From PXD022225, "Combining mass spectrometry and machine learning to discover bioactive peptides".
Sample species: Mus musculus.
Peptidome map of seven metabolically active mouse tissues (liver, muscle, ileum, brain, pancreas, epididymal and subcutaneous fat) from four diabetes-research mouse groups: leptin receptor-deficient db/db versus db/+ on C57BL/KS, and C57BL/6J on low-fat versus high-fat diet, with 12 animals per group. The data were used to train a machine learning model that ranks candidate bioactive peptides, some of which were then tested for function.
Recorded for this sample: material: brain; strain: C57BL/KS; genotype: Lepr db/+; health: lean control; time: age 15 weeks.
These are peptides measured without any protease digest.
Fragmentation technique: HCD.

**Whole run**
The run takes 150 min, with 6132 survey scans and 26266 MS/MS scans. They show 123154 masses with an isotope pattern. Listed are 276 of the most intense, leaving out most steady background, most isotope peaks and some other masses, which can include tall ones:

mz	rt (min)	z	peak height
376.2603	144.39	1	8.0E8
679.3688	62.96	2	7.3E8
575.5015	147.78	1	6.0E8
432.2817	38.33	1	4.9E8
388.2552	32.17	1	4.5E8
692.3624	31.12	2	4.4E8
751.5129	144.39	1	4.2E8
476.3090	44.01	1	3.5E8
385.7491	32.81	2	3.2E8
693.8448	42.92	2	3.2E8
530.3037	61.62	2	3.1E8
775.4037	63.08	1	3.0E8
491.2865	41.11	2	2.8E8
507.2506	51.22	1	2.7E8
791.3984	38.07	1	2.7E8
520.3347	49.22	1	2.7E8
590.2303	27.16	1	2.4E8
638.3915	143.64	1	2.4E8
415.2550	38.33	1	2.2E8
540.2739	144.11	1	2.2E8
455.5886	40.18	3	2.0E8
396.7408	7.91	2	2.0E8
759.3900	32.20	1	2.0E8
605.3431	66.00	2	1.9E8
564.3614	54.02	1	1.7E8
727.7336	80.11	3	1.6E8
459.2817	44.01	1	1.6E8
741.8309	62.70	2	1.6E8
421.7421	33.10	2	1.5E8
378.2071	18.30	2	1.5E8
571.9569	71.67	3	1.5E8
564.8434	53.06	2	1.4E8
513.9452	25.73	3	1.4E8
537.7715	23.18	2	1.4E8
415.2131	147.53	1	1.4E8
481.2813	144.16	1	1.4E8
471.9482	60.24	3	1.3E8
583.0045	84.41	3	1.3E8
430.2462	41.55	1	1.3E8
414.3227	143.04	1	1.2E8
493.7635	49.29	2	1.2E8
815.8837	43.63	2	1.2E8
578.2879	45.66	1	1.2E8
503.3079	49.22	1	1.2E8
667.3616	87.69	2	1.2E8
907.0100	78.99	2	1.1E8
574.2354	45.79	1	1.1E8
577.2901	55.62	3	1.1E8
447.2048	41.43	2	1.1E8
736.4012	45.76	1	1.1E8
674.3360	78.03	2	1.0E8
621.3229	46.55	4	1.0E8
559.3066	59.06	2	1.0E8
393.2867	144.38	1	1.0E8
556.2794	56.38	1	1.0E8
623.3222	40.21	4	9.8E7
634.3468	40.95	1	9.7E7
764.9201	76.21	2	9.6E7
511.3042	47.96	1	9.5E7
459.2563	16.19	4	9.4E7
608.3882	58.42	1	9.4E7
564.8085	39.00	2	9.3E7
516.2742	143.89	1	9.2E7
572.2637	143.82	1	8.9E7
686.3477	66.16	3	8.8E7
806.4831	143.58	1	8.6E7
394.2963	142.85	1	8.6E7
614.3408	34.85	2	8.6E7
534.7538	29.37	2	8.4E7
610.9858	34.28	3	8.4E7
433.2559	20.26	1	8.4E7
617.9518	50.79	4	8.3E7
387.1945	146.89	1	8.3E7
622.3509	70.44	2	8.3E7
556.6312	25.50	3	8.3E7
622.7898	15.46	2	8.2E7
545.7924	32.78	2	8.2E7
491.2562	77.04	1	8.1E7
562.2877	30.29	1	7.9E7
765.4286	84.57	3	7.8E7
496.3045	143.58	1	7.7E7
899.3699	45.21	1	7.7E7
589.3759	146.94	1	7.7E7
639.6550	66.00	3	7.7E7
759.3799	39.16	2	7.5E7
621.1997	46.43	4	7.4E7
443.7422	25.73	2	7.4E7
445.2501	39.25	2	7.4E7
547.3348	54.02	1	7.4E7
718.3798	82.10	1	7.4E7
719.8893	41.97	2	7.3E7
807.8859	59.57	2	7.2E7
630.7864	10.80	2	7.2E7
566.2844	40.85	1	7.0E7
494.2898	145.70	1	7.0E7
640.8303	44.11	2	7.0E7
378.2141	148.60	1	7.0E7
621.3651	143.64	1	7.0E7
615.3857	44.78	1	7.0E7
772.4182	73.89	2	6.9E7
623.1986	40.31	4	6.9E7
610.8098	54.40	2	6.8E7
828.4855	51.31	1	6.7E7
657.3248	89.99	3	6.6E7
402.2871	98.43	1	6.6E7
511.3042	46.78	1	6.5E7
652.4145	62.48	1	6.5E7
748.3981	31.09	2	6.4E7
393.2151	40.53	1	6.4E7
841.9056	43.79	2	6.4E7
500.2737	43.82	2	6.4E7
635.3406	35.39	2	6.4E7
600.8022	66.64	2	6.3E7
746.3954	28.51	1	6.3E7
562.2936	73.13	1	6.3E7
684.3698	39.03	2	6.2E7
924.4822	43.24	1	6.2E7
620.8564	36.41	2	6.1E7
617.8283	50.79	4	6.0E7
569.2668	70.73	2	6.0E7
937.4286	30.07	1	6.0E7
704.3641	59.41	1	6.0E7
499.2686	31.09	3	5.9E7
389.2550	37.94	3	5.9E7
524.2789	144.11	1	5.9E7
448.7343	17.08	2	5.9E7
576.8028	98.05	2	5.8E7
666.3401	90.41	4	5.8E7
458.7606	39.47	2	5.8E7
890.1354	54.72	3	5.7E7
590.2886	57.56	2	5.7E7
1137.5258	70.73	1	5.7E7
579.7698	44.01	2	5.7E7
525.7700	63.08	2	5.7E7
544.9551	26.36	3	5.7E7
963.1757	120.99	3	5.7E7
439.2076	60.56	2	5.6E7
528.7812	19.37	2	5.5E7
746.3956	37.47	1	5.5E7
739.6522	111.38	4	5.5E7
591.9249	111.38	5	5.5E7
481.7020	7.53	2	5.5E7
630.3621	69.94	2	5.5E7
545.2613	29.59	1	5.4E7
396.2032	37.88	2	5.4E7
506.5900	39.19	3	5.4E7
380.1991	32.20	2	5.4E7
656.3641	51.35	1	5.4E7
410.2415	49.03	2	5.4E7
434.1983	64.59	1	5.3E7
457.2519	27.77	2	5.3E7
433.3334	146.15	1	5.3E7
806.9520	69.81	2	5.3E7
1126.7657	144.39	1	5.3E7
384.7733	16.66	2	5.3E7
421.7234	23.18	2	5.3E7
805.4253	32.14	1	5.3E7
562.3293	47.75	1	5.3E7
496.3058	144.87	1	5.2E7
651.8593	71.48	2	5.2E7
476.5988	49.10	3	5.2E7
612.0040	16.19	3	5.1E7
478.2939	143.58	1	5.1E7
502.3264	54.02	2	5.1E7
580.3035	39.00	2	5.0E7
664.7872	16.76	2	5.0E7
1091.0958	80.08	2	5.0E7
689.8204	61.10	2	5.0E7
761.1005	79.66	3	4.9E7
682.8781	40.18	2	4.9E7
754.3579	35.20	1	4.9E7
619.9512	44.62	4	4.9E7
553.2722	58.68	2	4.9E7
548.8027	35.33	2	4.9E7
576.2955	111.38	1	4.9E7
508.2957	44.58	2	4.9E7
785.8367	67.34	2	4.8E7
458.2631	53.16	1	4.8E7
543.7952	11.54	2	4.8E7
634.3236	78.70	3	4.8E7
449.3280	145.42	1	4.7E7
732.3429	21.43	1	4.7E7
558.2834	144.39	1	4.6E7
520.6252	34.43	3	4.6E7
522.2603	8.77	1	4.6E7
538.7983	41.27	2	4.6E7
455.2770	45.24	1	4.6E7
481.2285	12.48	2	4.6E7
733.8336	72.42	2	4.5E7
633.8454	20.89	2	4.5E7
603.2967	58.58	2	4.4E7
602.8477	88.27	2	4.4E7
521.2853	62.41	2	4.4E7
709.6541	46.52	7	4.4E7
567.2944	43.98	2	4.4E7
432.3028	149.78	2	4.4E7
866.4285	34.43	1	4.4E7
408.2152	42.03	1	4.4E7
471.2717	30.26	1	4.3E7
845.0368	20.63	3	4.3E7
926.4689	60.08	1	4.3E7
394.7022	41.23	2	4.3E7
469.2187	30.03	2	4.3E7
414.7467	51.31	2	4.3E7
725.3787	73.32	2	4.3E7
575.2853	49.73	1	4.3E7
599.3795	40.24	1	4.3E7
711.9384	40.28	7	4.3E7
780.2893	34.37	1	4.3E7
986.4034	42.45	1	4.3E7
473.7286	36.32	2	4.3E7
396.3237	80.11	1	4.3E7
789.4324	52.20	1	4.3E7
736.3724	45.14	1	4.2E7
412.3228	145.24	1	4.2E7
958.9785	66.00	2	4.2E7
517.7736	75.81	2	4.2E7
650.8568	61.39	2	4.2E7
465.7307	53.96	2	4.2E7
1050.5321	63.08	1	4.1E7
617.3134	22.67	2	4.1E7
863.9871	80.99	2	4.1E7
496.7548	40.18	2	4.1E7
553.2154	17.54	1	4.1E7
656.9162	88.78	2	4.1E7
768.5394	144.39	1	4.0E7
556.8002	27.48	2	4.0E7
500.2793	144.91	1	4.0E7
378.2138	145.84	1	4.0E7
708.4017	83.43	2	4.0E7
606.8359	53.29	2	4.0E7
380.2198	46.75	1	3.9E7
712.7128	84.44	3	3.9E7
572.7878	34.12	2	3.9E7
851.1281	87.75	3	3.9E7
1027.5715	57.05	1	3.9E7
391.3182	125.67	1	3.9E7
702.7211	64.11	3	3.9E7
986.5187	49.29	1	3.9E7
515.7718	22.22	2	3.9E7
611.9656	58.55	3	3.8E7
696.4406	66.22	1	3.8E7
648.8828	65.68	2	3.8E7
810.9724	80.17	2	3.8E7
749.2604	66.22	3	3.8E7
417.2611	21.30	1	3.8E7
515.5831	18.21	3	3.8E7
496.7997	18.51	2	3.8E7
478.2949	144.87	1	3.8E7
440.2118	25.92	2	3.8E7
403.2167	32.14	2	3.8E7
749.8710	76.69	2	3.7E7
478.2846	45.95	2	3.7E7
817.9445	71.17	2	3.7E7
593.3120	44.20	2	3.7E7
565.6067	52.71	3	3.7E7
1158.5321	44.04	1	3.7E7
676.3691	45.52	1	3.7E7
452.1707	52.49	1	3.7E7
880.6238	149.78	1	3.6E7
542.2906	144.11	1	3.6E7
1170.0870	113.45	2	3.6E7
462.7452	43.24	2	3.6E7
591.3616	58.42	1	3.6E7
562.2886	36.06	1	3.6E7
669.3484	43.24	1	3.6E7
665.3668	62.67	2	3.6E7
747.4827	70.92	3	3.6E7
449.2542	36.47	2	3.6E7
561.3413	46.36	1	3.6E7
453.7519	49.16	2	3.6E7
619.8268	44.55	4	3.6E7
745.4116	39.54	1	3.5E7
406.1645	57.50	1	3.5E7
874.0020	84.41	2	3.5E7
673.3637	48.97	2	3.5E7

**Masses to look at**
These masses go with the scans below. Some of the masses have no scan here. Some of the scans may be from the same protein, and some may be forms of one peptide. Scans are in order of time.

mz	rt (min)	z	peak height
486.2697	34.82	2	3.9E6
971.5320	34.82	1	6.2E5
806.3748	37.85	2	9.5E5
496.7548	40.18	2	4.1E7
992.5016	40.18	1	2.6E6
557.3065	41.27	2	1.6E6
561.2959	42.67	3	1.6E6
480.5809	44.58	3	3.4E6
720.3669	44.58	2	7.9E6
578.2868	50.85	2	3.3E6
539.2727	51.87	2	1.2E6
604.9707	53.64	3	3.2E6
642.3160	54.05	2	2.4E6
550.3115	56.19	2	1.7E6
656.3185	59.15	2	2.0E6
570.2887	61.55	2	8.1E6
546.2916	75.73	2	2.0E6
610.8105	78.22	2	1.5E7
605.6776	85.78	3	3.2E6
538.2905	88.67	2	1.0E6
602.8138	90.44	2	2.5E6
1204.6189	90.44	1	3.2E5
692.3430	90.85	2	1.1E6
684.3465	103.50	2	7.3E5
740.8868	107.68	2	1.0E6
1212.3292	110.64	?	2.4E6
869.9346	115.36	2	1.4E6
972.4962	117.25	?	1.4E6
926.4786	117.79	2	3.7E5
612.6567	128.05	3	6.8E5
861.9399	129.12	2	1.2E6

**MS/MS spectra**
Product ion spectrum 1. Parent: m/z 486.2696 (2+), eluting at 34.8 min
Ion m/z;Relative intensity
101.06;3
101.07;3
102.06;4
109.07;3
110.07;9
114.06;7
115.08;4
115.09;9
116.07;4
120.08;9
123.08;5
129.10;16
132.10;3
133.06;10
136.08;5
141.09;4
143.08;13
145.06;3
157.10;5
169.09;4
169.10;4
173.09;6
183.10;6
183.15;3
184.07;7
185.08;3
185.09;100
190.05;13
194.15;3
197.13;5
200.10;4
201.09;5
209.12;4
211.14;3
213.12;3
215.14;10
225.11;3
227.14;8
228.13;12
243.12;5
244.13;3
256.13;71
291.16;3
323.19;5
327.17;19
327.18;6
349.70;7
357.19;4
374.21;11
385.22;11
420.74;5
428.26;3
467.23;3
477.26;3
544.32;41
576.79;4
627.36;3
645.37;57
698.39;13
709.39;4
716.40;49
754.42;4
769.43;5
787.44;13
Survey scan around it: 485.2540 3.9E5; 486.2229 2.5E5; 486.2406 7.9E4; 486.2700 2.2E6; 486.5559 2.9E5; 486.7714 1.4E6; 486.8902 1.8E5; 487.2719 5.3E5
Likeliest peptide: [+42.0106]-AAAATGLRQA (99%)
From: NADH dehydrogenase [ubiquinone] 1 alpha subcomplex subunit 6 (Ndufa6, Q9CQZ5)
Assigned peaks: 101.07 is immonium Q, 114.06 is b1, 115.09 is internal AA-CO, 143.08 is internal AA, 157.10 is a2, 173.09 is internal AT, 185.09 is b2, 200.10 is y2-H2O, 201.09 is y2-NH3, 228.13 is a3, 244.13 is internal AAT, 256.13 is b3, 323.19 is y6 2+, 327.17 is b4, 349.70 is y7-H2O 2+, 357.19 is y3-NH3, 374.21 is y3, 385.22 is y8-H2O 2+, 420.74 is y9-H2O 2+, 428.26 is internal TGLR, 467.23 is b6-H2O, 477.26 is parent-H2O 2+, 544.32 is y5, 627.36 is y6-H2O, 645.37 is y6, 698.39 is y7-H2O, 716.40 is y7, 754.42 is b8, 769.43 is y8-H2O, 787.44 is y8

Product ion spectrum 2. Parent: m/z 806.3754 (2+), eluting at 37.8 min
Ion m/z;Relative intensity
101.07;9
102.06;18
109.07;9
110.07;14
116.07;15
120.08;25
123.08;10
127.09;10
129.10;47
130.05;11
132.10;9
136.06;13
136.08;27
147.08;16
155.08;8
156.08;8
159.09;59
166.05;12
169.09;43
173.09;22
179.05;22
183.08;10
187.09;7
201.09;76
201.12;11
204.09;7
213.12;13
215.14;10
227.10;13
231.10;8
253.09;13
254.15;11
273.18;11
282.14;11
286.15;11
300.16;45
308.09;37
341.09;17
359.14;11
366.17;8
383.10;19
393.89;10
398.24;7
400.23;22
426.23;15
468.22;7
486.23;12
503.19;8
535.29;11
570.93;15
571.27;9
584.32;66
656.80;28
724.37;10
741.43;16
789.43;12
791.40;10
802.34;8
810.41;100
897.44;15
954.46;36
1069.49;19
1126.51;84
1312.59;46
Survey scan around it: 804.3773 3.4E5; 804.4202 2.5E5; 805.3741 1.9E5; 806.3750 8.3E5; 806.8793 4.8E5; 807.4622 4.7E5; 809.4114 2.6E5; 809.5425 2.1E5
Likeliest peptide: EAVWGDGSPEPSPRE-[-0.9840] (99%)
From: Pro-opiomelanocortin (Pomc, P01193)
Assigned peaks: 102.06 is a1, 147.08 is y1, 159.09 is immonium W, 173.09 is a2, 183.08 is b2-H2O, 201.09 is b2, 227.10 is internal PE, 282.14 is b3-H2O, 286.15 is internal VW, 300.16 is b3, 359.14 is internal WGD, 400.23 is y3, 468.22 is b4-H2O, 486.23 is b4, 584.32 is y5, 656.80 is y12 2+, 802.34 is b8, 810.41 is y7, 897.44 is y8, 954.46 is y9, 1069.49 is y10, 1126.51 is y11, 1312.59 is y12

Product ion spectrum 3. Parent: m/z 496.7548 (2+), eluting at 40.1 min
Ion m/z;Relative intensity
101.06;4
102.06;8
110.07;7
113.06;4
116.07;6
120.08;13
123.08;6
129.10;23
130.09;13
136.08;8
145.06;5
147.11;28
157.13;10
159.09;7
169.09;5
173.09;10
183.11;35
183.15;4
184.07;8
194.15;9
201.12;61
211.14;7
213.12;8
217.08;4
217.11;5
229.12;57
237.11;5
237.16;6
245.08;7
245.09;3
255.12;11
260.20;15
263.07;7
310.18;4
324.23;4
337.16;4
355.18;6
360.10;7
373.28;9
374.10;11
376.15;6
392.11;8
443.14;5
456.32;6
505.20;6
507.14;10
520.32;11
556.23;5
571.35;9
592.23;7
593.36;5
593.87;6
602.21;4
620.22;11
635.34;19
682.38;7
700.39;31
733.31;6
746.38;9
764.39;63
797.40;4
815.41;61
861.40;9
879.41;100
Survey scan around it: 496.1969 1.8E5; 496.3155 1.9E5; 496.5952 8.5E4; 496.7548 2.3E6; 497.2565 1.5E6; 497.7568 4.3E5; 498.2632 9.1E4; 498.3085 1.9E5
Likeliest peptide: LDEDM[+15.9949]LLK (99%)
From: Secretogranin-2 (Scg2, Q03517)
Assigned peaks: 102.06 is immonium E, 129.10 is y1-H2O, 130.09 is y1-NH3, 147.11 is y1, 201.12 is a2, 217.08 is internal DE-CO, 229.12 is b2, 245.08 is internal DE, 260.20 is y2, 263.07 is internal DM[+15.9949], 360.10 is internal DED, 373.28 is y3, 374.10 is internal EDM[+15.9949]-H2O, 376.15 is internal DM[+15.9949]L, 392.11 is internal EDM[+15.9949], 456.32 is y4-CH4SO, 505.20 is internal EDM[+15.9949]L, 507.14 is internal DEDM[+15.9949], 520.32 is y4, 556.23 is b5-CH4SO, 571.35 is y5-CH4SO, 592.23 is a5, 602.21 is b5-H2O, 620.22 is b5, 635.34 is y5, 700.39 is y6-CH4SO, 733.31 is b6, 746.38 is y6-H2O, 764.39 is y6, 815.41 is y7-CH4SO, 861.40 is y7-H2O, 879.41 is y7

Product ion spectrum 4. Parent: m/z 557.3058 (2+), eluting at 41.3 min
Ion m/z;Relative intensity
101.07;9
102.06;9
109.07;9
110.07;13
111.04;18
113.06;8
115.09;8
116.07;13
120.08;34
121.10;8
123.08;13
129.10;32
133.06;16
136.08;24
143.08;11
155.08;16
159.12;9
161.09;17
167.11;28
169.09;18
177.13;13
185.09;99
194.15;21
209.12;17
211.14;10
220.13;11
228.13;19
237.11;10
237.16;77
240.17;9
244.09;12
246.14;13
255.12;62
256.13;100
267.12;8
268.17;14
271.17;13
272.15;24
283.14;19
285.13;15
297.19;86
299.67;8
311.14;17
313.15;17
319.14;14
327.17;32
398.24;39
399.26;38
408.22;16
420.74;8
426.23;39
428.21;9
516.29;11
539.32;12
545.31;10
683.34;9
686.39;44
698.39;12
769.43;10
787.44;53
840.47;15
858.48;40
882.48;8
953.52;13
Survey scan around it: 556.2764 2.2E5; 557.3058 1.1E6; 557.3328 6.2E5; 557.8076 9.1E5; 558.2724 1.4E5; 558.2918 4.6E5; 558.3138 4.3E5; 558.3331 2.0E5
Relative to scan 1, the neutral mass is about 142.07 Da heavier. Shared peaks include scan 1's b2, b3 and b4. Moved by the same mass: that scan's y3 to 516.29 (y5 here), y5 to 686.39 (y7 here), y6 to 787.44 (y8 here), y7 to 858.48 (y9 here).
Likeliest peptide: [+42.0106]-AAAATGLRQAAA (99%)
From: NADH dehydrogenase [ubiquinone] 1 alpha subcomplex subunit 6 (Ndufa6, Q9CQZ5)
Assigned peaks: 101.07 is immonium Q, 143.08 is y2-H2O, 161.09 is y2, 185.09 is b2, 228.13 is a3, 256.13 is b3, 327.17 is b4, 420.74 is y9-H2O 2+, 428.21 is b5, 516.29 is y5, 686.39 is y7, 769.43 is y8-H2O, 787.44 is y8, 840.47 is y9-H2O, 858.48 is y9, 882.48 is b9, 953.52 is b10

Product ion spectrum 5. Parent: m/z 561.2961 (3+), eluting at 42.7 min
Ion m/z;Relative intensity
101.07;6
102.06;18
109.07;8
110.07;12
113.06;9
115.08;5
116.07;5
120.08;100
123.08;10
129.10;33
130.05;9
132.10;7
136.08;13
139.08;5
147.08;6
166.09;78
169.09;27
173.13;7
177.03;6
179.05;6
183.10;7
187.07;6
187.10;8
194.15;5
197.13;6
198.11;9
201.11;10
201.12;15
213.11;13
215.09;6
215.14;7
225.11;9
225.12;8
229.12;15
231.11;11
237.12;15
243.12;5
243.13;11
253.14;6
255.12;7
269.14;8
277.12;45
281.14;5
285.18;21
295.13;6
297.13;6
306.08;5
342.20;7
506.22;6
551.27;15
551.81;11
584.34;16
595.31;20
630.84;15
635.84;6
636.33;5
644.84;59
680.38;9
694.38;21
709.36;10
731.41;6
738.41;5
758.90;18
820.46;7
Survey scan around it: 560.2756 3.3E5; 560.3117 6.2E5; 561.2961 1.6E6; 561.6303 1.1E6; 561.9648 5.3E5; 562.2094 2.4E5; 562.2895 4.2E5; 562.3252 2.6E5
Likeliest peptide: ADAHRPKLNEGVVEF (90%)
From: Serine/arginine-rich splicing factor 5 (Srsf5, O35326)
Assigned peaks: 102.06 is immonium E, 110.07 is immonium H, 120.08 is immonium F, 166.09 is y1, 187.07 is b2, 201.12 is internal VE-CO, 229.12 is internal VE, 277.12 is y2-H2O, 295.13 is y2, 551.27 is b5, 595.31 is b11 2+, 635.84 is b12-H2O 2+, 636.33 is b12-NH3 2+, 644.84 is b12 2+, 694.38 is b13 2+, 758.90 is b14 2+

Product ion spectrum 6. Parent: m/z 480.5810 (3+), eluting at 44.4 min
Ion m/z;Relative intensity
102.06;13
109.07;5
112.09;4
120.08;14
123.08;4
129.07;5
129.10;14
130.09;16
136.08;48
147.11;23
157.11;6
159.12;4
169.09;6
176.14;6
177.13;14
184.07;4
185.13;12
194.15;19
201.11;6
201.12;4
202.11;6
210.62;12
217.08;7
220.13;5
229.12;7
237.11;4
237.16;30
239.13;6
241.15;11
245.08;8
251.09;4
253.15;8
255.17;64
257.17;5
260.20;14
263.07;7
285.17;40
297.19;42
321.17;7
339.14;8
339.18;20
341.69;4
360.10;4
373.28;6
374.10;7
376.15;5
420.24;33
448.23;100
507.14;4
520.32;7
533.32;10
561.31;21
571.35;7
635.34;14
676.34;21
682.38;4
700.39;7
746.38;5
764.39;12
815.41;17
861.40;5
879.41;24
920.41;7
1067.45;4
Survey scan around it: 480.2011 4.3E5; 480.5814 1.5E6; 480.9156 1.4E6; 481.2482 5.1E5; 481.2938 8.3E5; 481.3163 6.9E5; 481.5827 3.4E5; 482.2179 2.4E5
Compared with scan 3, the neutral mass is about 447.23 Da heavier. Recurring here: that scan's y1, y2, y3, y4, y5, y6 and y7. Shifted by that mass: that scan's b2 to 676.34 (b5 here), b5 to 1067.45 (b8 here).
Likeliest peptide: RQYLDEDM[+15.9949]LLK (99%)
From: Secretogranin-2 (Scg2, Q03517)
Assigned peaks: 102.06 is immonium E, 112.09 is immonium R-NH3, 129.10 is y1-H2O, 130.09 is y1-NH3, 136.08 is immonium Y, 147.11 is y1, 201.12 is internal LD-CO, 217.08 is internal DE-CO, 229.12 is internal LD, 245.08 is internal DE, 257.17 is a2, 260.20 is y2, 263.07 is internal DM[+15.9949], 285.17 is b2, 360.10 is internal DED, 373.28 is y3, 376.15 is internal DM[+15.9949]L, 420.24 is a3, 448.23 is b3, 507.14 is internal DEDM[+15.9949], 520.32 is y4, 533.32 is a4, 561.31 is b4, 571.35 is y5-CH4SO, 635.34 is y5, 676.34 is b5, 700.39 is y6-CH4SO, 746.38 is y6-H2O, 764.39 is y6, 815.41 is y7-CH4SO, 861.40 is y7-H2O, 879.41 is y7, 920.41 is b7, 1067.45 is b8

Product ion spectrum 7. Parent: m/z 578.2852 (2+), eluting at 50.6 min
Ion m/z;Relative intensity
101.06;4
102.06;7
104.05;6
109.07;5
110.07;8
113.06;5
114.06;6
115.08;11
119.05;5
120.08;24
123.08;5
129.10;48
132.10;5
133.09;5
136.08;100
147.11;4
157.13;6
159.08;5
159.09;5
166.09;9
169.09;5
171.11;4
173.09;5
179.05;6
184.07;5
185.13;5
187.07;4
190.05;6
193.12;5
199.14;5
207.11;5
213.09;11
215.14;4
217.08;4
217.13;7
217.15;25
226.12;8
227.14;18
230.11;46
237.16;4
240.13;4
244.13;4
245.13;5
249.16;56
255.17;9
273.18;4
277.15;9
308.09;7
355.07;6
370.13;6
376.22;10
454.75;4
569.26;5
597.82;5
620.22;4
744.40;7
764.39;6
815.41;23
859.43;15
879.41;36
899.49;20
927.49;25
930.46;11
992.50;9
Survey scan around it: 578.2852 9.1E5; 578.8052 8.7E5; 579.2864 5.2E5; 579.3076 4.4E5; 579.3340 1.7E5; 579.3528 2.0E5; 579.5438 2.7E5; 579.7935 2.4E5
Compared with scan 3, the neutral mass is about 163.06 Da heavier. The peaks in common include that scan's y1, y6 and y7.
Likeliest peptide: YLDEDM[+15.9949]LLK (98%)
From: Secretogranin-2 (Scg2, Q03517)
Assigned peaks: 102.06 is immonium E, 104.05 is immonium M, 129.10 is y1-H2O, 136.08 is immonium Y, 147.11 is y1, 249.16 is a2, 277.15 is b2, 764.39 is y6, 815.41 is y7-CH4SO, 879.41 is y7, 992.50 is y8

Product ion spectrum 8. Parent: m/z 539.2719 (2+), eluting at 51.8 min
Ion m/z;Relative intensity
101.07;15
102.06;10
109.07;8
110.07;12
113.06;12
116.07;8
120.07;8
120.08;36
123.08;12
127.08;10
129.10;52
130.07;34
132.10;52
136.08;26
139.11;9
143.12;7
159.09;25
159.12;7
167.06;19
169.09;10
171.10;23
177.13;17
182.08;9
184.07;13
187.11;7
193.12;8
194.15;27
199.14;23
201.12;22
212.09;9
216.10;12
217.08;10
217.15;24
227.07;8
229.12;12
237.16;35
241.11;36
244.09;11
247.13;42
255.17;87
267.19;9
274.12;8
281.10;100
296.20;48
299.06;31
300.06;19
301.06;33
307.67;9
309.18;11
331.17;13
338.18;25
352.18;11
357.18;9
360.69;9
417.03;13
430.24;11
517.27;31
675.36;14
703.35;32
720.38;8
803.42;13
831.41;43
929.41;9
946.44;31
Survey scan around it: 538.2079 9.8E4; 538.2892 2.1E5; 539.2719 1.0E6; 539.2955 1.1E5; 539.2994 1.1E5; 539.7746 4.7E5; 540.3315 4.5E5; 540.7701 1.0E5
Likeliest peptide: SSRVSWQDL (95%)
From: Serine/arginine-rich splicing factor 5 (Srsf5, O35326)
Assigned peaks: 101.07 is immonium Q, 132.10 is y1, 159.09 is immonium W, 229.12 is y2-H2O, 247.13 is y2, 331.17 is b3, 352.18 is b6 2+, 357.18 is y3-H2O, 430.24 is b4, 517.27 is b5, 675.36 is a6, 703.35 is b6, 803.42 is a7, 831.41 is b7, 929.41 is b8-NH3, 946.44 is b8

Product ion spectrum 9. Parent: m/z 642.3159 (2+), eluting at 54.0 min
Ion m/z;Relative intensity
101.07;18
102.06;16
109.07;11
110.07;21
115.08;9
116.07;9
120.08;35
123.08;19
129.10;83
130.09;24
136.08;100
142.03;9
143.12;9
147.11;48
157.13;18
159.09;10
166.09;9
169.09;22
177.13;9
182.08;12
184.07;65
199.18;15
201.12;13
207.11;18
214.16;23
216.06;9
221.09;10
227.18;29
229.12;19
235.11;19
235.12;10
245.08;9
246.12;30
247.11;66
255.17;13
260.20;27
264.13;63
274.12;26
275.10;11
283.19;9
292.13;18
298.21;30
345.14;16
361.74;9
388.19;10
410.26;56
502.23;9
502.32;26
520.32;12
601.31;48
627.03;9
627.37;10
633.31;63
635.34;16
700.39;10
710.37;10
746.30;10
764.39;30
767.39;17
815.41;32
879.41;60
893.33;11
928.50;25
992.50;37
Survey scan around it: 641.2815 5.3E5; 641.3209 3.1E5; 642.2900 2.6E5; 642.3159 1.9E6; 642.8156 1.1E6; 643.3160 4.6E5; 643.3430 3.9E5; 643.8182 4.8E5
Compared with scan 7, the neutral mass is about 128.06 Da heavier. The peaks in common include scan 7's y1, y6, y7 and y8.
Likeliest peptide: QYLDEDM[+15.9949]LLK (99%)
From: Secretogranin-2 (Scg2, Q03517)
Assigned peaks: 101.07 is a1, 102.06 is immonium E, 129.10 is y1-H2O, 130.09 is y1-NH3, 136.08 is immonium Y, 147.11 is y1, 260.20 is y2, 264.13 is a2, 274.12 is b2-H2O, 275.10 is b2-NH3, 292.13 is b2, 388.19 is b3-NH3, 502.23 is b4-H2O, 520.32 is y4, 633.31 is parent-H2O 2+, 635.34 is y5, 700.39 is y6-CH4SO, 746.30 is b6-H2O, 764.39 is y6, 815.41 is y7-CH4SO, 879.41 is y7, 893.33 is b7-H2O, 928.50 is y8-CH4SO, 992.50 is y8

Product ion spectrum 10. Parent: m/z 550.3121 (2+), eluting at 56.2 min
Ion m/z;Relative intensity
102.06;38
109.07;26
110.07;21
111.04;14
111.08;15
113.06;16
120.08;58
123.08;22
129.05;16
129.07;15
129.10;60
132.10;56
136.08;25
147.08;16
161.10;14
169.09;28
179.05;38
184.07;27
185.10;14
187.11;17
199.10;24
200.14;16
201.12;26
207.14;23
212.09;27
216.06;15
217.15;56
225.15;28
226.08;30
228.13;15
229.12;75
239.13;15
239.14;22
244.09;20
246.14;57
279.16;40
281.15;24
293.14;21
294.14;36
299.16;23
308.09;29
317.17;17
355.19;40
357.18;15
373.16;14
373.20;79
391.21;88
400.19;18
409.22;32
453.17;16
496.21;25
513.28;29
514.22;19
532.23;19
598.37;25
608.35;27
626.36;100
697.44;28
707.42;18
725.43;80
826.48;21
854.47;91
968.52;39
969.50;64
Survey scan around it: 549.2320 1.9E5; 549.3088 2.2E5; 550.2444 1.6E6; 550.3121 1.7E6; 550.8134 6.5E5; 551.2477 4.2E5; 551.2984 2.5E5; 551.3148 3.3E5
Likeliest peptide: ENRLIVENL (99%)
From: Serine/arginine-rich splicing factor 5 (Srsf5, O35326)
Assigned peaks: 102.06 is a1, 132.10 is y1, 226.08 is b2-H2O, 228.13 is y2-H2O, 229.12 is y2-NH3, 244.09 is b2, 246.14 is y2, 357.18 is y3-H2O, 400.19 is b3, 513.28 is b4, 598.37 is a5, 608.35 is b5-H2O, 626.36 is b5, 697.44 is a6, 707.42 is b6-H2O, 725.43 is b6, 826.48 is a7, 854.47 is b7, 968.52 is b8

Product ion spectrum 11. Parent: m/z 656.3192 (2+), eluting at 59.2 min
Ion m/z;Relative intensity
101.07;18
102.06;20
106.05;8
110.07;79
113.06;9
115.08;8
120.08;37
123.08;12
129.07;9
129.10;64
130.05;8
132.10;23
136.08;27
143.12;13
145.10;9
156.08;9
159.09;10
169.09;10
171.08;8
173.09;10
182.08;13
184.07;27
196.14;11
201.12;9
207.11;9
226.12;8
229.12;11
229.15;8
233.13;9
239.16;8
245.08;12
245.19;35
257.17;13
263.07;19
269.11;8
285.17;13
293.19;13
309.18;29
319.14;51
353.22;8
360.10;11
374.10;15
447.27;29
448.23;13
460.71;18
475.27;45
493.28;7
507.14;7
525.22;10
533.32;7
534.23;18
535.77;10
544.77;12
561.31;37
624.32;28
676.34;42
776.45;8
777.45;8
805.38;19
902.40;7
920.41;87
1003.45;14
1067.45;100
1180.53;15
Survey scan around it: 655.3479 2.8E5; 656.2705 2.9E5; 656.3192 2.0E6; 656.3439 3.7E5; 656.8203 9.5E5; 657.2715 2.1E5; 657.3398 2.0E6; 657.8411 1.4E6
Compared with scan 6, the neutral mass is about 128.10 Da lighter. The peaks in common include scan 6's b2, b3, b4, b5, b7 and b8. Moved by the same mass: that scan's y2 to 132.10 (y1 here), y3 to 245.19 (y2 here).
Likeliest peptide: RQYLDEDM[+15.9949]LL (99%)
From: Secretogranin-2 (Scg2, Q03517)
Assigned peaks: 101.07 is immonium Q, 102.06 is immonium E, 132.10 is y1, 136.08 is immonium Y, 245.19 is y2, 257.17 is a2, 285.17 is b2, 360.10 is internal DED, 448.23 is b3, 460.71 is b7 2+, 507.14 is internal DEDM[+15.9949], 525.22 is b8-H2O 2+, 533.32 is a4, 534.23 is b8 2+, 561.31 is b4, 624.32 is parent-CH4SO 2+, 676.34 is b5, 805.38 is b6, 902.40 is b7-H2O, 920.41 is b7, 1003.45 is b8-CH4SO, 1067.45 is b8, 1180.53 is b9

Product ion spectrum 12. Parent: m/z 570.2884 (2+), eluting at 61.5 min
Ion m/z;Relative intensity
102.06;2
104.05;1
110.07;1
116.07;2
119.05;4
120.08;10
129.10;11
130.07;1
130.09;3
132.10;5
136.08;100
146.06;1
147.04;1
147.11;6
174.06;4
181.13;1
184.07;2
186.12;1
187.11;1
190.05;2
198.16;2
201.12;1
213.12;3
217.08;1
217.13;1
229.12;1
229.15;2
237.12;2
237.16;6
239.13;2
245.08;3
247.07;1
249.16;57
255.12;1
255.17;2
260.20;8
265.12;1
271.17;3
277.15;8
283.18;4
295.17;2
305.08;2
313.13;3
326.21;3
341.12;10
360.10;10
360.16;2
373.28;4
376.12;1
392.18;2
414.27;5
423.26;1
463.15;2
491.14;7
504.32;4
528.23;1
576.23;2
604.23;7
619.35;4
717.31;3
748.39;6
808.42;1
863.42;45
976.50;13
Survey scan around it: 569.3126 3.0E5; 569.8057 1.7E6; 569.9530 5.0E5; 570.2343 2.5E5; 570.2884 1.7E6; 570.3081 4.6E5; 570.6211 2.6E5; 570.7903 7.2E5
Compared with scan 7, this peptide measures about 15.99 Da lighter. Shared peaks include scan 7's b2 and y1. Moved by the same mass: scan 7's y6 to 748.39, y7 to 863.42, y8 to 976.50.
Likeliest peptide: YLDEDMLLK (99%)
From: Secretogranin-2 (Scg2, Q03517)
Assigned peaks: 102.06 is immonium E, 104.05 is immonium M, 129.10 is y1-H2O, 130.09 is y1-NH3, 136.08 is immonium Y, 147.11 is y1, 201.12 is internal LD-CO, 217.08 is internal DE-CO, 229.12 is internal LD, 245.08 is internal DE, 247.07 is internal DM, 249.16 is a2, 260.20 is y2, 277.15 is b2, 360.10 is internal DED, 360.16 is internal DML, 373.28 is y3, 376.12 is internal EDM, 392.18 is b3, 491.14 is internal DEDM, 504.32 is y4, 619.35 is y5, 748.39 is y6, 863.42 is y7, 976.50 is y8

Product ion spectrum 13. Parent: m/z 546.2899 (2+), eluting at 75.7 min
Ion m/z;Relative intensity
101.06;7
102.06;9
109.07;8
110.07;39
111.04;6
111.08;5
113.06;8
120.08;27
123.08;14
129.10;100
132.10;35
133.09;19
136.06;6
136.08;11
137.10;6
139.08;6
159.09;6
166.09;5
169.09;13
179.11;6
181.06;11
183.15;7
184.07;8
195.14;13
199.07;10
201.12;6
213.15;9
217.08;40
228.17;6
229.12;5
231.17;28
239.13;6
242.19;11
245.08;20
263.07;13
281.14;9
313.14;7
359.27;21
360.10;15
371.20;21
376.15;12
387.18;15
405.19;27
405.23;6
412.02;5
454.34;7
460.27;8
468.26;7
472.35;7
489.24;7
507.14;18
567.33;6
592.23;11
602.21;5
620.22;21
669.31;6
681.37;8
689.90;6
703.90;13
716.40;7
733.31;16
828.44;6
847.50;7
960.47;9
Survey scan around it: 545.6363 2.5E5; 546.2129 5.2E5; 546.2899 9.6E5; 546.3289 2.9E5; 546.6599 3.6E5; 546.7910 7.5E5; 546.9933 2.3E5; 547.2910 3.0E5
Likeliest peptide: DEDM[+15.9949]LLKVL (99%)
From: Secretogranin-2 (Scg2, Q03517)
Assigned peaks: 102.06 is immonium E, 132.10 is y1, 217.08 is a2, 231.17 is y2, 245.08 is b2, 359.27 is y3, 360.10 is b3, 376.15 is internal DM[+15.9949]L, 454.34 is y4-H2O, 472.35 is y4, 489.24 is internal DM[+15.9949]LL, 507.14 is b4, 592.23 is a5, 602.21 is b5-H2O, 620.22 is b5, 669.31 is b6-CH4SO, 733.31 is b6, 847.50 is y7, 960.47 is b8

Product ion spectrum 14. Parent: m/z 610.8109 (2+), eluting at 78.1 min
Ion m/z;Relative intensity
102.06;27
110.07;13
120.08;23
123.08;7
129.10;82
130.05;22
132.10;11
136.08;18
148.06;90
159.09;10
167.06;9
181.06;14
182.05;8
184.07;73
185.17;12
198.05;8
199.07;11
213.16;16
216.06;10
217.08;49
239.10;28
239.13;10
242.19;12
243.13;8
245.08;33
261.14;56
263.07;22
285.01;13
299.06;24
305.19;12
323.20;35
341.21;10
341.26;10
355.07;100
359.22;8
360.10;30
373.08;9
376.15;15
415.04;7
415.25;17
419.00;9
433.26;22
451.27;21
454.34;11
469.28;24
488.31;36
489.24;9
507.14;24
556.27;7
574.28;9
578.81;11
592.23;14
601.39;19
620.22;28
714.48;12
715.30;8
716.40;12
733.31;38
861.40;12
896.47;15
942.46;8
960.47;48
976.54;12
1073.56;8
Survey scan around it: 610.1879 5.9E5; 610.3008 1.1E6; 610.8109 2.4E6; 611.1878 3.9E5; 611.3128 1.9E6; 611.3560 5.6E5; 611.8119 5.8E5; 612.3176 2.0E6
Against scan 13, this peptide measures about 129.04 Da heavier. Recurring here: scan 13's b2, b3, b4, b5, b6 and b8. Moved by the same mass: that scan's y1 to 261.14 (y2 here), y3 to 488.31 (y4 here), y4 to 601.39 (y5 here), y7 to 976.54 (y8 here).
Likeliest peptide: DEDM[+15.9949]LLKVLE (99%)
From: Secretogranin-2 (Scg2, Q03517)
Assigned peaks: 102.06 is immonium E, 130.05 is y1-H2O, 148.06 is y1, 217.08 is a2, 243.13 is y2-H2O, 245.08 is b2, 261.14 is y2, 341.26 is internal LKV, 360.10 is b3, 376.15 is internal DM[+15.9949]L, 454.34 is internal LLKV, 488.31 is y4, 489.24 is internal DM[+15.9949]LL, 507.14 is b4, 578.81 is parent-CH4SO 2+, 592.23 is a5, 601.39 is y5, 620.22 is b5, 714.48 is y6, 715.30 is b6-H2O, 733.31 is b6, 861.40 is b7, 896.47 is b8-CH4SO, 942.46 is b8-H2O, 960.47 is b8, 976.54 is y8, 1073.56 is b9

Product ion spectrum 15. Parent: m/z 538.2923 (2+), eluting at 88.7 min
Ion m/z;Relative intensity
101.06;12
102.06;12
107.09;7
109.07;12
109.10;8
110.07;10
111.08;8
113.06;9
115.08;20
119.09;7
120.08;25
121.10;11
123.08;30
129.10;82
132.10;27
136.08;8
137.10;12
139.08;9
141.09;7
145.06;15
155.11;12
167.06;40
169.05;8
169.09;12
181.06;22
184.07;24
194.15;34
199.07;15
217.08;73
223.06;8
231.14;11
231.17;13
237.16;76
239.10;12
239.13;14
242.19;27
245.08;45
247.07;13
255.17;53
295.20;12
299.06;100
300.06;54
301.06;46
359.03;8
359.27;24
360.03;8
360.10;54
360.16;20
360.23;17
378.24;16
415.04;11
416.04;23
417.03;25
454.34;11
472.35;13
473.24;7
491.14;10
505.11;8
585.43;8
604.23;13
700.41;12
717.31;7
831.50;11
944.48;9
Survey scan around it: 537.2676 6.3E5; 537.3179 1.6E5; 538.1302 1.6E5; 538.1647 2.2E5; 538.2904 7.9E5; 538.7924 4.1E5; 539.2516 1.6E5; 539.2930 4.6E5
Against scan 13, this peptide measures about 16.00 Da lighter. Shared peaks include scan 13's b2, b3, y1, y2, y3 and y4. Moved by the same mass: scan 13's b4 to 491.14, b5 to 604.23, b6 to 717.31, b8 to 944.48, y7 to 831.50.
Likeliest peptide: DEDMLLKVL (99%)
From: Secretogranin-2 (Scg2, Q03517)
Assigned peaks: 102.06 is immonium E, 132.10 is y1, 217.08 is a2, 231.17 is y2, 245.08 is b2, 359.27 is y3, 360.10 is b3, 360.16 is internal DML, 454.34 is y4-H2O, 472.35 is y4, 473.24 is internal DMLL, 491.14 is b4, 585.43 is y5, 604.23 is b5, 717.31 is b6, 831.50 is y7, 944.48 is b8

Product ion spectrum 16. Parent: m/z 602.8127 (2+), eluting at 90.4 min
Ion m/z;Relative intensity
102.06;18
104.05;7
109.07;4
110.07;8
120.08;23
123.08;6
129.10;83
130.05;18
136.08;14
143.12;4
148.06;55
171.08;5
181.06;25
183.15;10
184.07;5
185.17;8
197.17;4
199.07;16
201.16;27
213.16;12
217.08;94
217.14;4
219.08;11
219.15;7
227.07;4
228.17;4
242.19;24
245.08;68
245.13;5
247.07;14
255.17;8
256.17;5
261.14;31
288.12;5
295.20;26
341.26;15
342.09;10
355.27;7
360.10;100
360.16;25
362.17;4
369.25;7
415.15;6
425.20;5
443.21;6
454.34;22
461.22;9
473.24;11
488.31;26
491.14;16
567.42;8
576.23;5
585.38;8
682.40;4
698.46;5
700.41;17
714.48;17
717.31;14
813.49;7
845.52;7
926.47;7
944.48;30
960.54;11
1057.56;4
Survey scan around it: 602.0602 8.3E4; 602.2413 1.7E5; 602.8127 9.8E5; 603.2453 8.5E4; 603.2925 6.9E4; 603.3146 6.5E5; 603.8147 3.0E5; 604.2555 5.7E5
Against scan 14, the neutral mass is about 16.00 Da lighter. Shared peaks include that scan's b2, b3, y1, y2, y4 and y6. Moved by the same mass: scan 14's b4 to 491.14, b6 to 717.31, b8 to 944.48, b9 to 1057.56, y8 to 960.54.
Likeliest peptide: DEDMLLKVLE (99%)
From: Secretogranin-2 (Scg2, Q03517)
Assigned peaks: 102.06 is immonium E, 104.05 is immonium M, 130.05 is y1-H2O, 148.06 is y1, 185.17 is internal VL-CO, 213.16 is internal VL, 217.08 is a2, 217.14 is internal ML-CO, 219.08 is internal DM-CO, 227.07 is b2-H2O, 228.17 is internal KV, 242.19 is internal LK, 245.08 is b2, 245.13 is internal ML, 247.07 is internal DM, 261.14 is y2, 341.26 is internal LKV, 342.09 is b3-H2O, 355.27 is internal LLK, 360.10 is b3, 360.16 is internal DML, 454.34 is internal LLKV, 473.24 is internal DMLL, 488.31 is y4, 491.14 is b4, 714.48 is y6, 717.31 is b6, 845.52 is y7, 926.47 is b8-H2O, 944.48 is b8, 960.54 is y8, 1057.56 is b9

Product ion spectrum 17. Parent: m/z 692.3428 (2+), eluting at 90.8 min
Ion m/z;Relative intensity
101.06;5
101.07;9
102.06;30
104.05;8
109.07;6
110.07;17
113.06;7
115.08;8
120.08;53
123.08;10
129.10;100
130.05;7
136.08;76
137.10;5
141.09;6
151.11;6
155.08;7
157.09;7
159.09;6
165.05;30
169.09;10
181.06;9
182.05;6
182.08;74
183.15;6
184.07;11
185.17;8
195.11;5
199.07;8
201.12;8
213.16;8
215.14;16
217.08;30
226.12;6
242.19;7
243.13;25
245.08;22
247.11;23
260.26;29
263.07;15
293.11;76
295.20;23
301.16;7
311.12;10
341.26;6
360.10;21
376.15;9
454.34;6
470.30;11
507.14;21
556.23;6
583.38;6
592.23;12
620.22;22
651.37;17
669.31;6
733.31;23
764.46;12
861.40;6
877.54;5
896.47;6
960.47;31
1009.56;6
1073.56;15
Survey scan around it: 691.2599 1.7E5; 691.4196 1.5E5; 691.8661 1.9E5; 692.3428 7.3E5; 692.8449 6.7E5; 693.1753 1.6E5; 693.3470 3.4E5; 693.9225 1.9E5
Compared with scan 14, this peptide measures about 163.06 Da heavier. Shared peaks include that scan's b2, b3, b4, b5, b6, b7, b8 and b9. Shifted by that mass: that scan's y1 to 311.12 (y2 here), y4 to 651.37 (y5 here), y5 to 764.46 (y6 here), y6 to 877.54 (y7 here).
Likeliest peptide: DEDM[+15.9949]LLKVLEY (99%)
From: Secretogranin-2 (Scg2, Q03517)
Assigned peaks: 102.06 is immonium E, 104.05 is immonium M, 136.08 is immonium Y, 182.08 is y1, 185.17 is internal VL-CO, 213.16 is internal VL, 215.14 is internal LE-CO, 217.08 is a2, 242.19 is internal LK, 243.13 is internal LE, 245.08 is b2, 263.07 is internal DM[+15.9949], 293.11 is y2-H2O, 311.12 is y2, 341.26 is internal LKV, 360.10 is b3, 376.15 is internal DM[+15.9949]L, 454.34 is internal LLKV, 470.30 is internal KVLE, 507.14 is b4, 556.23 is b5-CH4SO, 592.23 is a5, 620.22 is b5, 651.37 is y5, 669.31 is b6-CH4SO, 733.31 is b6, 764.46 is y6, 861.40 is b7, 877.54 is y7, 896.47 is b8-CH4SO, 960.47 is b8, 1009.56 is b9-CH4SO, 1073.56 is b9

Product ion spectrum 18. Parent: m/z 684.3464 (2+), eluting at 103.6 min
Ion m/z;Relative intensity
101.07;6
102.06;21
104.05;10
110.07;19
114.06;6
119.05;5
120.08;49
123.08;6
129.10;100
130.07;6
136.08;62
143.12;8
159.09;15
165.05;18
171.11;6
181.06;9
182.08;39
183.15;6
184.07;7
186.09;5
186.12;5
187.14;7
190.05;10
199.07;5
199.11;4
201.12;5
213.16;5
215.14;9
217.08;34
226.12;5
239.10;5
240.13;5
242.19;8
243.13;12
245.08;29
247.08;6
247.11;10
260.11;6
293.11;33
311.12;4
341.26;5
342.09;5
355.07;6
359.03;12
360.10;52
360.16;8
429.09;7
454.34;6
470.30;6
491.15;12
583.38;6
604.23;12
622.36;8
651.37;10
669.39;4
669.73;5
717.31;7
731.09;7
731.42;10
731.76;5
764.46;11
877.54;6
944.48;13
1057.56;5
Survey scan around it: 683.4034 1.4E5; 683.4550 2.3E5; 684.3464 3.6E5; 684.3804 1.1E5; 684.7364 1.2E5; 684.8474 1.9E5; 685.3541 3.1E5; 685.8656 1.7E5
Against scan 17, the neutral mass is about 15.99 Da lighter. The peaks in common include scan 17's b2, b3, y1, y2, y5, y6 and y7. Shifted by that mass: scan 17's b4 to 491.15, b5 to 604.23, b6 to 717.31, b8 to 944.48, b9 to 1057.56.
Likeliest peptide: DEDMLLKVLEY (99%)
From: Secretogranin-2 (Scg2, Q03517)
Assigned peaks: 102.06 is immonium E, 104.05 is immonium M, 136.08 is immonium Y, 182.08 is y1, 213.16 is internal VL, 215.14 is internal LE-CO, 217.08 is a2, 242.19 is internal LK, 243.13 is internal LE, 245.08 is b2, 247.08 is internal DM, 293.11 is y2-H2O, 311.12 is y2, 341.26 is internal LKV, 342.09 is b3-H2O, 360.10 is b3, 360.16 is internal DML, 454.34 is internal LLKV, 470.30 is internal KVLE, 491.15 is b4, 604.23 is b5, 651.37 is y5, 717.31 is b6, 764.46 is y6, 877.54 is y7, 944.48 is b8, 1057.56 is b9

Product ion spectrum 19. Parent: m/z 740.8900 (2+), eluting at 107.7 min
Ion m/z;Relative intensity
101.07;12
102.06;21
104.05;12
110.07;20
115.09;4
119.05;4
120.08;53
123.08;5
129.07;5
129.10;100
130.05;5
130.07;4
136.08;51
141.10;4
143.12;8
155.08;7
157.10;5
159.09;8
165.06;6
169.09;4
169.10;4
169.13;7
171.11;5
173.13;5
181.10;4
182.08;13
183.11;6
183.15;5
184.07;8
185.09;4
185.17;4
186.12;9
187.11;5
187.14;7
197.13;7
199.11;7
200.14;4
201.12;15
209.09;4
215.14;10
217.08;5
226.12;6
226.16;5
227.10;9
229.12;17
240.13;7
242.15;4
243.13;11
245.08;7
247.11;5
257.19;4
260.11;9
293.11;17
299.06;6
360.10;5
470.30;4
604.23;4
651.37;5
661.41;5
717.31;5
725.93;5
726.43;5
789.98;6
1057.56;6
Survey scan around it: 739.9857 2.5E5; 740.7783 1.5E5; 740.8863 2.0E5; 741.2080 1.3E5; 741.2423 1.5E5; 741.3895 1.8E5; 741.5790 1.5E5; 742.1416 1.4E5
Against scan 18, this peptide measures about 113.09 Da heavier. Shared peaks include that scan's y1 and y5. Moved by the same mass: scan 18's b4 to 604.23 (b5 here), b5 to 717.31 (b6 here), b8 to 1057.56 (b9 here).
Likeliest peptide: LDEDMLLKVLEY (99%)
From: Secretogranin-2 (Scg2, Q03517)
Assigned peaks: 102.06 is immonium E, 104.05 is immonium M, 136.08 is immonium Y, 182.08 is y1, 201.12 is a2, 229.12 is b2, 293.11 is y2-H2O, 360.10 is internal DED, 470.30 is internal KVLE, 604.23 is b5, 651.37 is y5, 717.31 is b6, 1057.56 is b9

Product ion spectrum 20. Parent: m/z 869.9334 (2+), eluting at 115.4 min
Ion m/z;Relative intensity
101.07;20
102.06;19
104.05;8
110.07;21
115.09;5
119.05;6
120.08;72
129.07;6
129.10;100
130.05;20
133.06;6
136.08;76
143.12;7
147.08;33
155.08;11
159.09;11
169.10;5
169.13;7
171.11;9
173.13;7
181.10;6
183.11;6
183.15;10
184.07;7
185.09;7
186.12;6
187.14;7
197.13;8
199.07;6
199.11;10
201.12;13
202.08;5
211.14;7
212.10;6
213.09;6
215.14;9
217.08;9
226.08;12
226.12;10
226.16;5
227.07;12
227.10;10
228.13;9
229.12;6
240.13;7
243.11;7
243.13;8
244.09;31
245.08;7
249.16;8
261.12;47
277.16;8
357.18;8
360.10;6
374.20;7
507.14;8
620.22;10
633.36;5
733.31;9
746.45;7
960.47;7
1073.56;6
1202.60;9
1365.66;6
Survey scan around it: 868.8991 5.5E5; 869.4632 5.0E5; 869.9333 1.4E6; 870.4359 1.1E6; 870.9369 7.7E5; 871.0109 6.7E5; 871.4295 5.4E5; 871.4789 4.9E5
Against scan 17, this peptide measures about 355.18 Da heavier. Shared peaks include scan 17's b2, b3, b4, b5, b6, b8 and b9.
Likeliest peptide: DEDM[+15.9949]LLKVLEYLNQ (99%)
From: Secretogranin-2 (Scg2, Q03517)
Assigned peaks: 101.07 is immonium Q, 102.06 is immonium E, 104.05 is immonium M, 129.07 is y1-H2O, 130.05 is y1-NH3, 136.08 is immonium Y, 147.08 is y1, 217.08 is a2, 227.07 is b2-H2O, 243.11 is y2-H2O, 244.09 is y2-NH3, 245.08 is b2, 261.12 is y2, 357.18 is y3-NH3, 360.10 is b3, 374.20 is y3, 507.14 is b4, 620.22 is b5, 733.31 is b6, 960.47 is b8, 1073.56 is b9, 1202.60 is b10, 1365.66 is b11

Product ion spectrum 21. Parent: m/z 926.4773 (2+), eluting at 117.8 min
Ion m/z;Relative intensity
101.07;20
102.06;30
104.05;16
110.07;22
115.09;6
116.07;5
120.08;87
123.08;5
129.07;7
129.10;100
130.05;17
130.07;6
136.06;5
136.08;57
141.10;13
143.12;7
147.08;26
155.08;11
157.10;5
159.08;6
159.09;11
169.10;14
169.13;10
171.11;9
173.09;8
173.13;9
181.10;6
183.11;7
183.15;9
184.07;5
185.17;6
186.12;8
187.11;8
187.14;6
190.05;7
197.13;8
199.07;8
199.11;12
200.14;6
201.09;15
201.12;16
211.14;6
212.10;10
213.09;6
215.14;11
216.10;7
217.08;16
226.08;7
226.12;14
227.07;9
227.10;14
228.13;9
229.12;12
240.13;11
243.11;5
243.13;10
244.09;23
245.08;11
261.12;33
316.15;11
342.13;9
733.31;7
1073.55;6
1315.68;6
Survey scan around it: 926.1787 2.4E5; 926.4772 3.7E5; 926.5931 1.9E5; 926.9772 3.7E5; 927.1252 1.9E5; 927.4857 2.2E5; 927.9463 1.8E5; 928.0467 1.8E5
Relative to scan 20, the neutral mass is about 113.09 Da heavier. Shared peaks include that scan's y1 and y2. Moved by the same mass: scan 20's b5 to 733.31 (b6 here), b8 to 1073.55 (b9 here), b10 to 1315.68 (b11 here).
Likeliest peptide: LDEDM[+15.9949]LLKVLEYLNQ (90%)
From: Secretogranin-2 (Scg2, Q03517)
Assigned peaks: 101.07 is immonium Q, 102.06 is immonium E, 104.05 is immonium M, 129.07 is y1-H2O, 130.05 is y1-NH3, 136.08 is immonium Y, 147.08 is y1, 201.12 is a2, 229.12 is b2, 243.11 is y2-H2O, 244.09 is y2-NH3, 261.12 is y2, 733.31 is b6, 1073.55 is b9, 1315.68 is b11

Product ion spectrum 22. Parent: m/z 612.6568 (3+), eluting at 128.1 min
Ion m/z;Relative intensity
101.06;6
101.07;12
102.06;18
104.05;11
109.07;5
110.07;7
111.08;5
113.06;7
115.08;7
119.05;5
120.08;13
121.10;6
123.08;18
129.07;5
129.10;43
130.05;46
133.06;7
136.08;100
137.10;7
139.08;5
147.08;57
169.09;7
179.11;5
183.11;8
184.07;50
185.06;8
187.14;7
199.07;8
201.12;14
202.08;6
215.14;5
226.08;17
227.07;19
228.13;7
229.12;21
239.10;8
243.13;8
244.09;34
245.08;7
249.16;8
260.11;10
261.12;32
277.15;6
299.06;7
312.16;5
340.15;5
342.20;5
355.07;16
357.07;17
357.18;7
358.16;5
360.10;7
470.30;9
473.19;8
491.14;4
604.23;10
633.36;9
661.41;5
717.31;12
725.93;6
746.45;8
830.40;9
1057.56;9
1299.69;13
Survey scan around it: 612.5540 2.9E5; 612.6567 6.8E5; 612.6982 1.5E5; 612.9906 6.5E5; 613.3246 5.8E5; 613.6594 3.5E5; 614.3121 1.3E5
Relative to scan 21, this peptide measures about 15.99 Da lighter. The peaks in common include scan 21's b2, y1 and y2. Shifted by that mass: scan 21's b6 to 717.31, b9 to 1057.56, b11 to 1299.69.
Likeliest peptide: LDEDMLLKVLEYLNQ (99%)
From: Secretogranin-2 (Scg2, Q03517)
Assigned peaks: 101.07 is immonium Q, 102.06 is immonium E, 104.05 is immonium M, 129.07 is y1-H2O, 130.05 is y1-NH3, 136.08 is immonium Y, 147.08 is y1, 201.12 is a2, 215.14 is internal LE-CO, 227.07 is internal DE-H2O, 228.13 is internal LN, 229.12 is b2, 243.13 is internal LE, 244.09 is y2-NH3, 245.08 is internal DE, 249.16 is internal YL-CO, 261.12 is y2, 277.15 is internal YL, 340.15 is b3-H2O, 342.20 is internal VLE, 357.18 is y3-NH3, 358.16 is b3, 360.10 is internal DED, 470.30 is internal KVLE, 473.19 is b4, 491.14 is internal DEDM, 604.23 is b5, 717.31 is b6, 830.40 is b7, 1057.56 is b9, 1299.69 is b11

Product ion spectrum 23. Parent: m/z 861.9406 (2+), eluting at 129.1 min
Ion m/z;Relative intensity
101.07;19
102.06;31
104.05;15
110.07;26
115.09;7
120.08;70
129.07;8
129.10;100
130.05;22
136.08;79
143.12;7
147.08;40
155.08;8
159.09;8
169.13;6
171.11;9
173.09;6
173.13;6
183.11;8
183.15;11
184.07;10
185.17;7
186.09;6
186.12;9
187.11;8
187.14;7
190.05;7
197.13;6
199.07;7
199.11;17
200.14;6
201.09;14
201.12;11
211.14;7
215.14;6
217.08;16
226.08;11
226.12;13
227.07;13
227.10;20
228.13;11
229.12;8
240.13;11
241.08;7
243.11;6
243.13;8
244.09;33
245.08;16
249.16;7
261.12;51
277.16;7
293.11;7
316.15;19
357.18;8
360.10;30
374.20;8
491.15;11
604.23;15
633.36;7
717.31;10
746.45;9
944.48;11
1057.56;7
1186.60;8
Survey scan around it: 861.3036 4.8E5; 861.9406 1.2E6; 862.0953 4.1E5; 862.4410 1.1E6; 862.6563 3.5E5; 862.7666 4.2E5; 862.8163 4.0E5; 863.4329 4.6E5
Compared with scan 20, this peptide measures about 15.99 Da lighter. Recurring here: scan 20's b2, b3, y1, y2 and y3. Shifted by that mass: scan 20's b4 to 491.15, b5 to 604.23, b6 to 717.31, b8 to 944.48, b9 to 1057.56.
Likeliest peptide: DEDMLLKVLEYLNQ (99%)
From: Secretogranin-2 (Scg2, Q03517)
Assigned peaks: 101.07 is immonium Q, 102.06 is immonium E, 104.05 is immonium M, 129.07 is y1-H2O, 130.05 is y1-NH3, 136.08 is immonium Y, 147.08 is y1, 217.08 is a2, 227.07 is b2-H2O, 243.11 is y2-H2O, 244.09 is y2-NH3, 245.08 is b2, 261.12 is y2, 357.18 is y3-NH3, 360.10 is b3, 374.20 is y3, 491.15 is b4, 604.23 is b5, 717.31 is b6, 944.48 is b8, 1057.56 is b9, 1186.60 is b10

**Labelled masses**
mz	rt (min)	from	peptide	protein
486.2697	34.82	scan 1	[+42.0106]-AAAATGLRQA	Ndufa6
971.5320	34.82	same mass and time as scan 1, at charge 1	[+42.0106]-AAAATGLRQA	Ndufa6
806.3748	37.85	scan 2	EAVWGDGSPEPSPRE-[-0.9840]	Pomc
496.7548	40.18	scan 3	LDEDM[+15.9949]LLK	Scg2
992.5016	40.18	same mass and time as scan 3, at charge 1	LDEDM[+15.9949]LLK	Scg2
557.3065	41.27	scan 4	[+42.0106]-AAAATGLRQAAA	Ndufa6
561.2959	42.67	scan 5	ADAHRPKLNEGVVEF	Srsf5
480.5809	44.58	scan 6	RQYLDEDM[+15.9949]LLK	Scg2
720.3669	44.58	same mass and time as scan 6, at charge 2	RQYLDEDM[+15.9949]LLK	Scg2
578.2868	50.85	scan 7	YLDEDM[+15.9949]LLK	Scg2
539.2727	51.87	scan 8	SSRVSWQDL	Srsf5
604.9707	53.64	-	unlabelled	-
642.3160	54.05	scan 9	QYLDEDM[+15.9949]LLK	Scg2
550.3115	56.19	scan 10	ENRLIVENL	Srsf5
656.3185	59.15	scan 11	RQYLDEDM[+15.9949]LL	Scg2
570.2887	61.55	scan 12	YLDEDMLLK	Scg2
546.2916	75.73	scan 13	DEDM[+15.9949]LLKVL	Scg2
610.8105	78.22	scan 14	DEDM[+15.9949]LLKVLE	Scg2
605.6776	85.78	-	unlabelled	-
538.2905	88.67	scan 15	DEDMLLKVL	Scg2
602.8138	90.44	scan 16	DEDMLLKVLE	Scg2
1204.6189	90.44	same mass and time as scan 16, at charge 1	DEDMLLKVLE	Scg2
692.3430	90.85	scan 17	DEDM[+15.9949]LLKVLEY	Scg2
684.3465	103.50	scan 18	DEDMLLKVLEY	Scg2
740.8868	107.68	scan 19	LDEDMLLKVLEY	Scg2
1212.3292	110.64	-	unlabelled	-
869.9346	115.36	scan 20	DEDM[+15.9949]LLKVLEYLNQ	Scg2
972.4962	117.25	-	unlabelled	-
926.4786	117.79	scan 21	LDEDM[+15.9949]LLKVLEYLNQ	Scg2
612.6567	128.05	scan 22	LDEDMLLKVLEYLNQ	Scg2
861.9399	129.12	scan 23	DEDMLLKVLEYLNQ	Scg2

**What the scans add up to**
- Scans 1 and 4: 2 peptides of NADH dehydrogenase [ubiquinone] 1 alpha subcomplex subunit 6 (Ndufa6, Q9CQZ5). These scans cover residues 2-13 of its 131 residues.
- Scans 3, 6, 7, 9, 11, 12, 13, 14, 15, 16, 17, 18, 19, 20, 21, 22 and 23: 11 peptides of Secretogranin-2 (Scg2, Q03517). These scans cover residues 582-599 of its 617 residues.
- Scans 5, 8 and 10: 3 peptides of Serine/arginine-rich splicing factor 5 (Srsf5, O35326). These scans cover residues 107-124 and 137-151 of its 269 residues.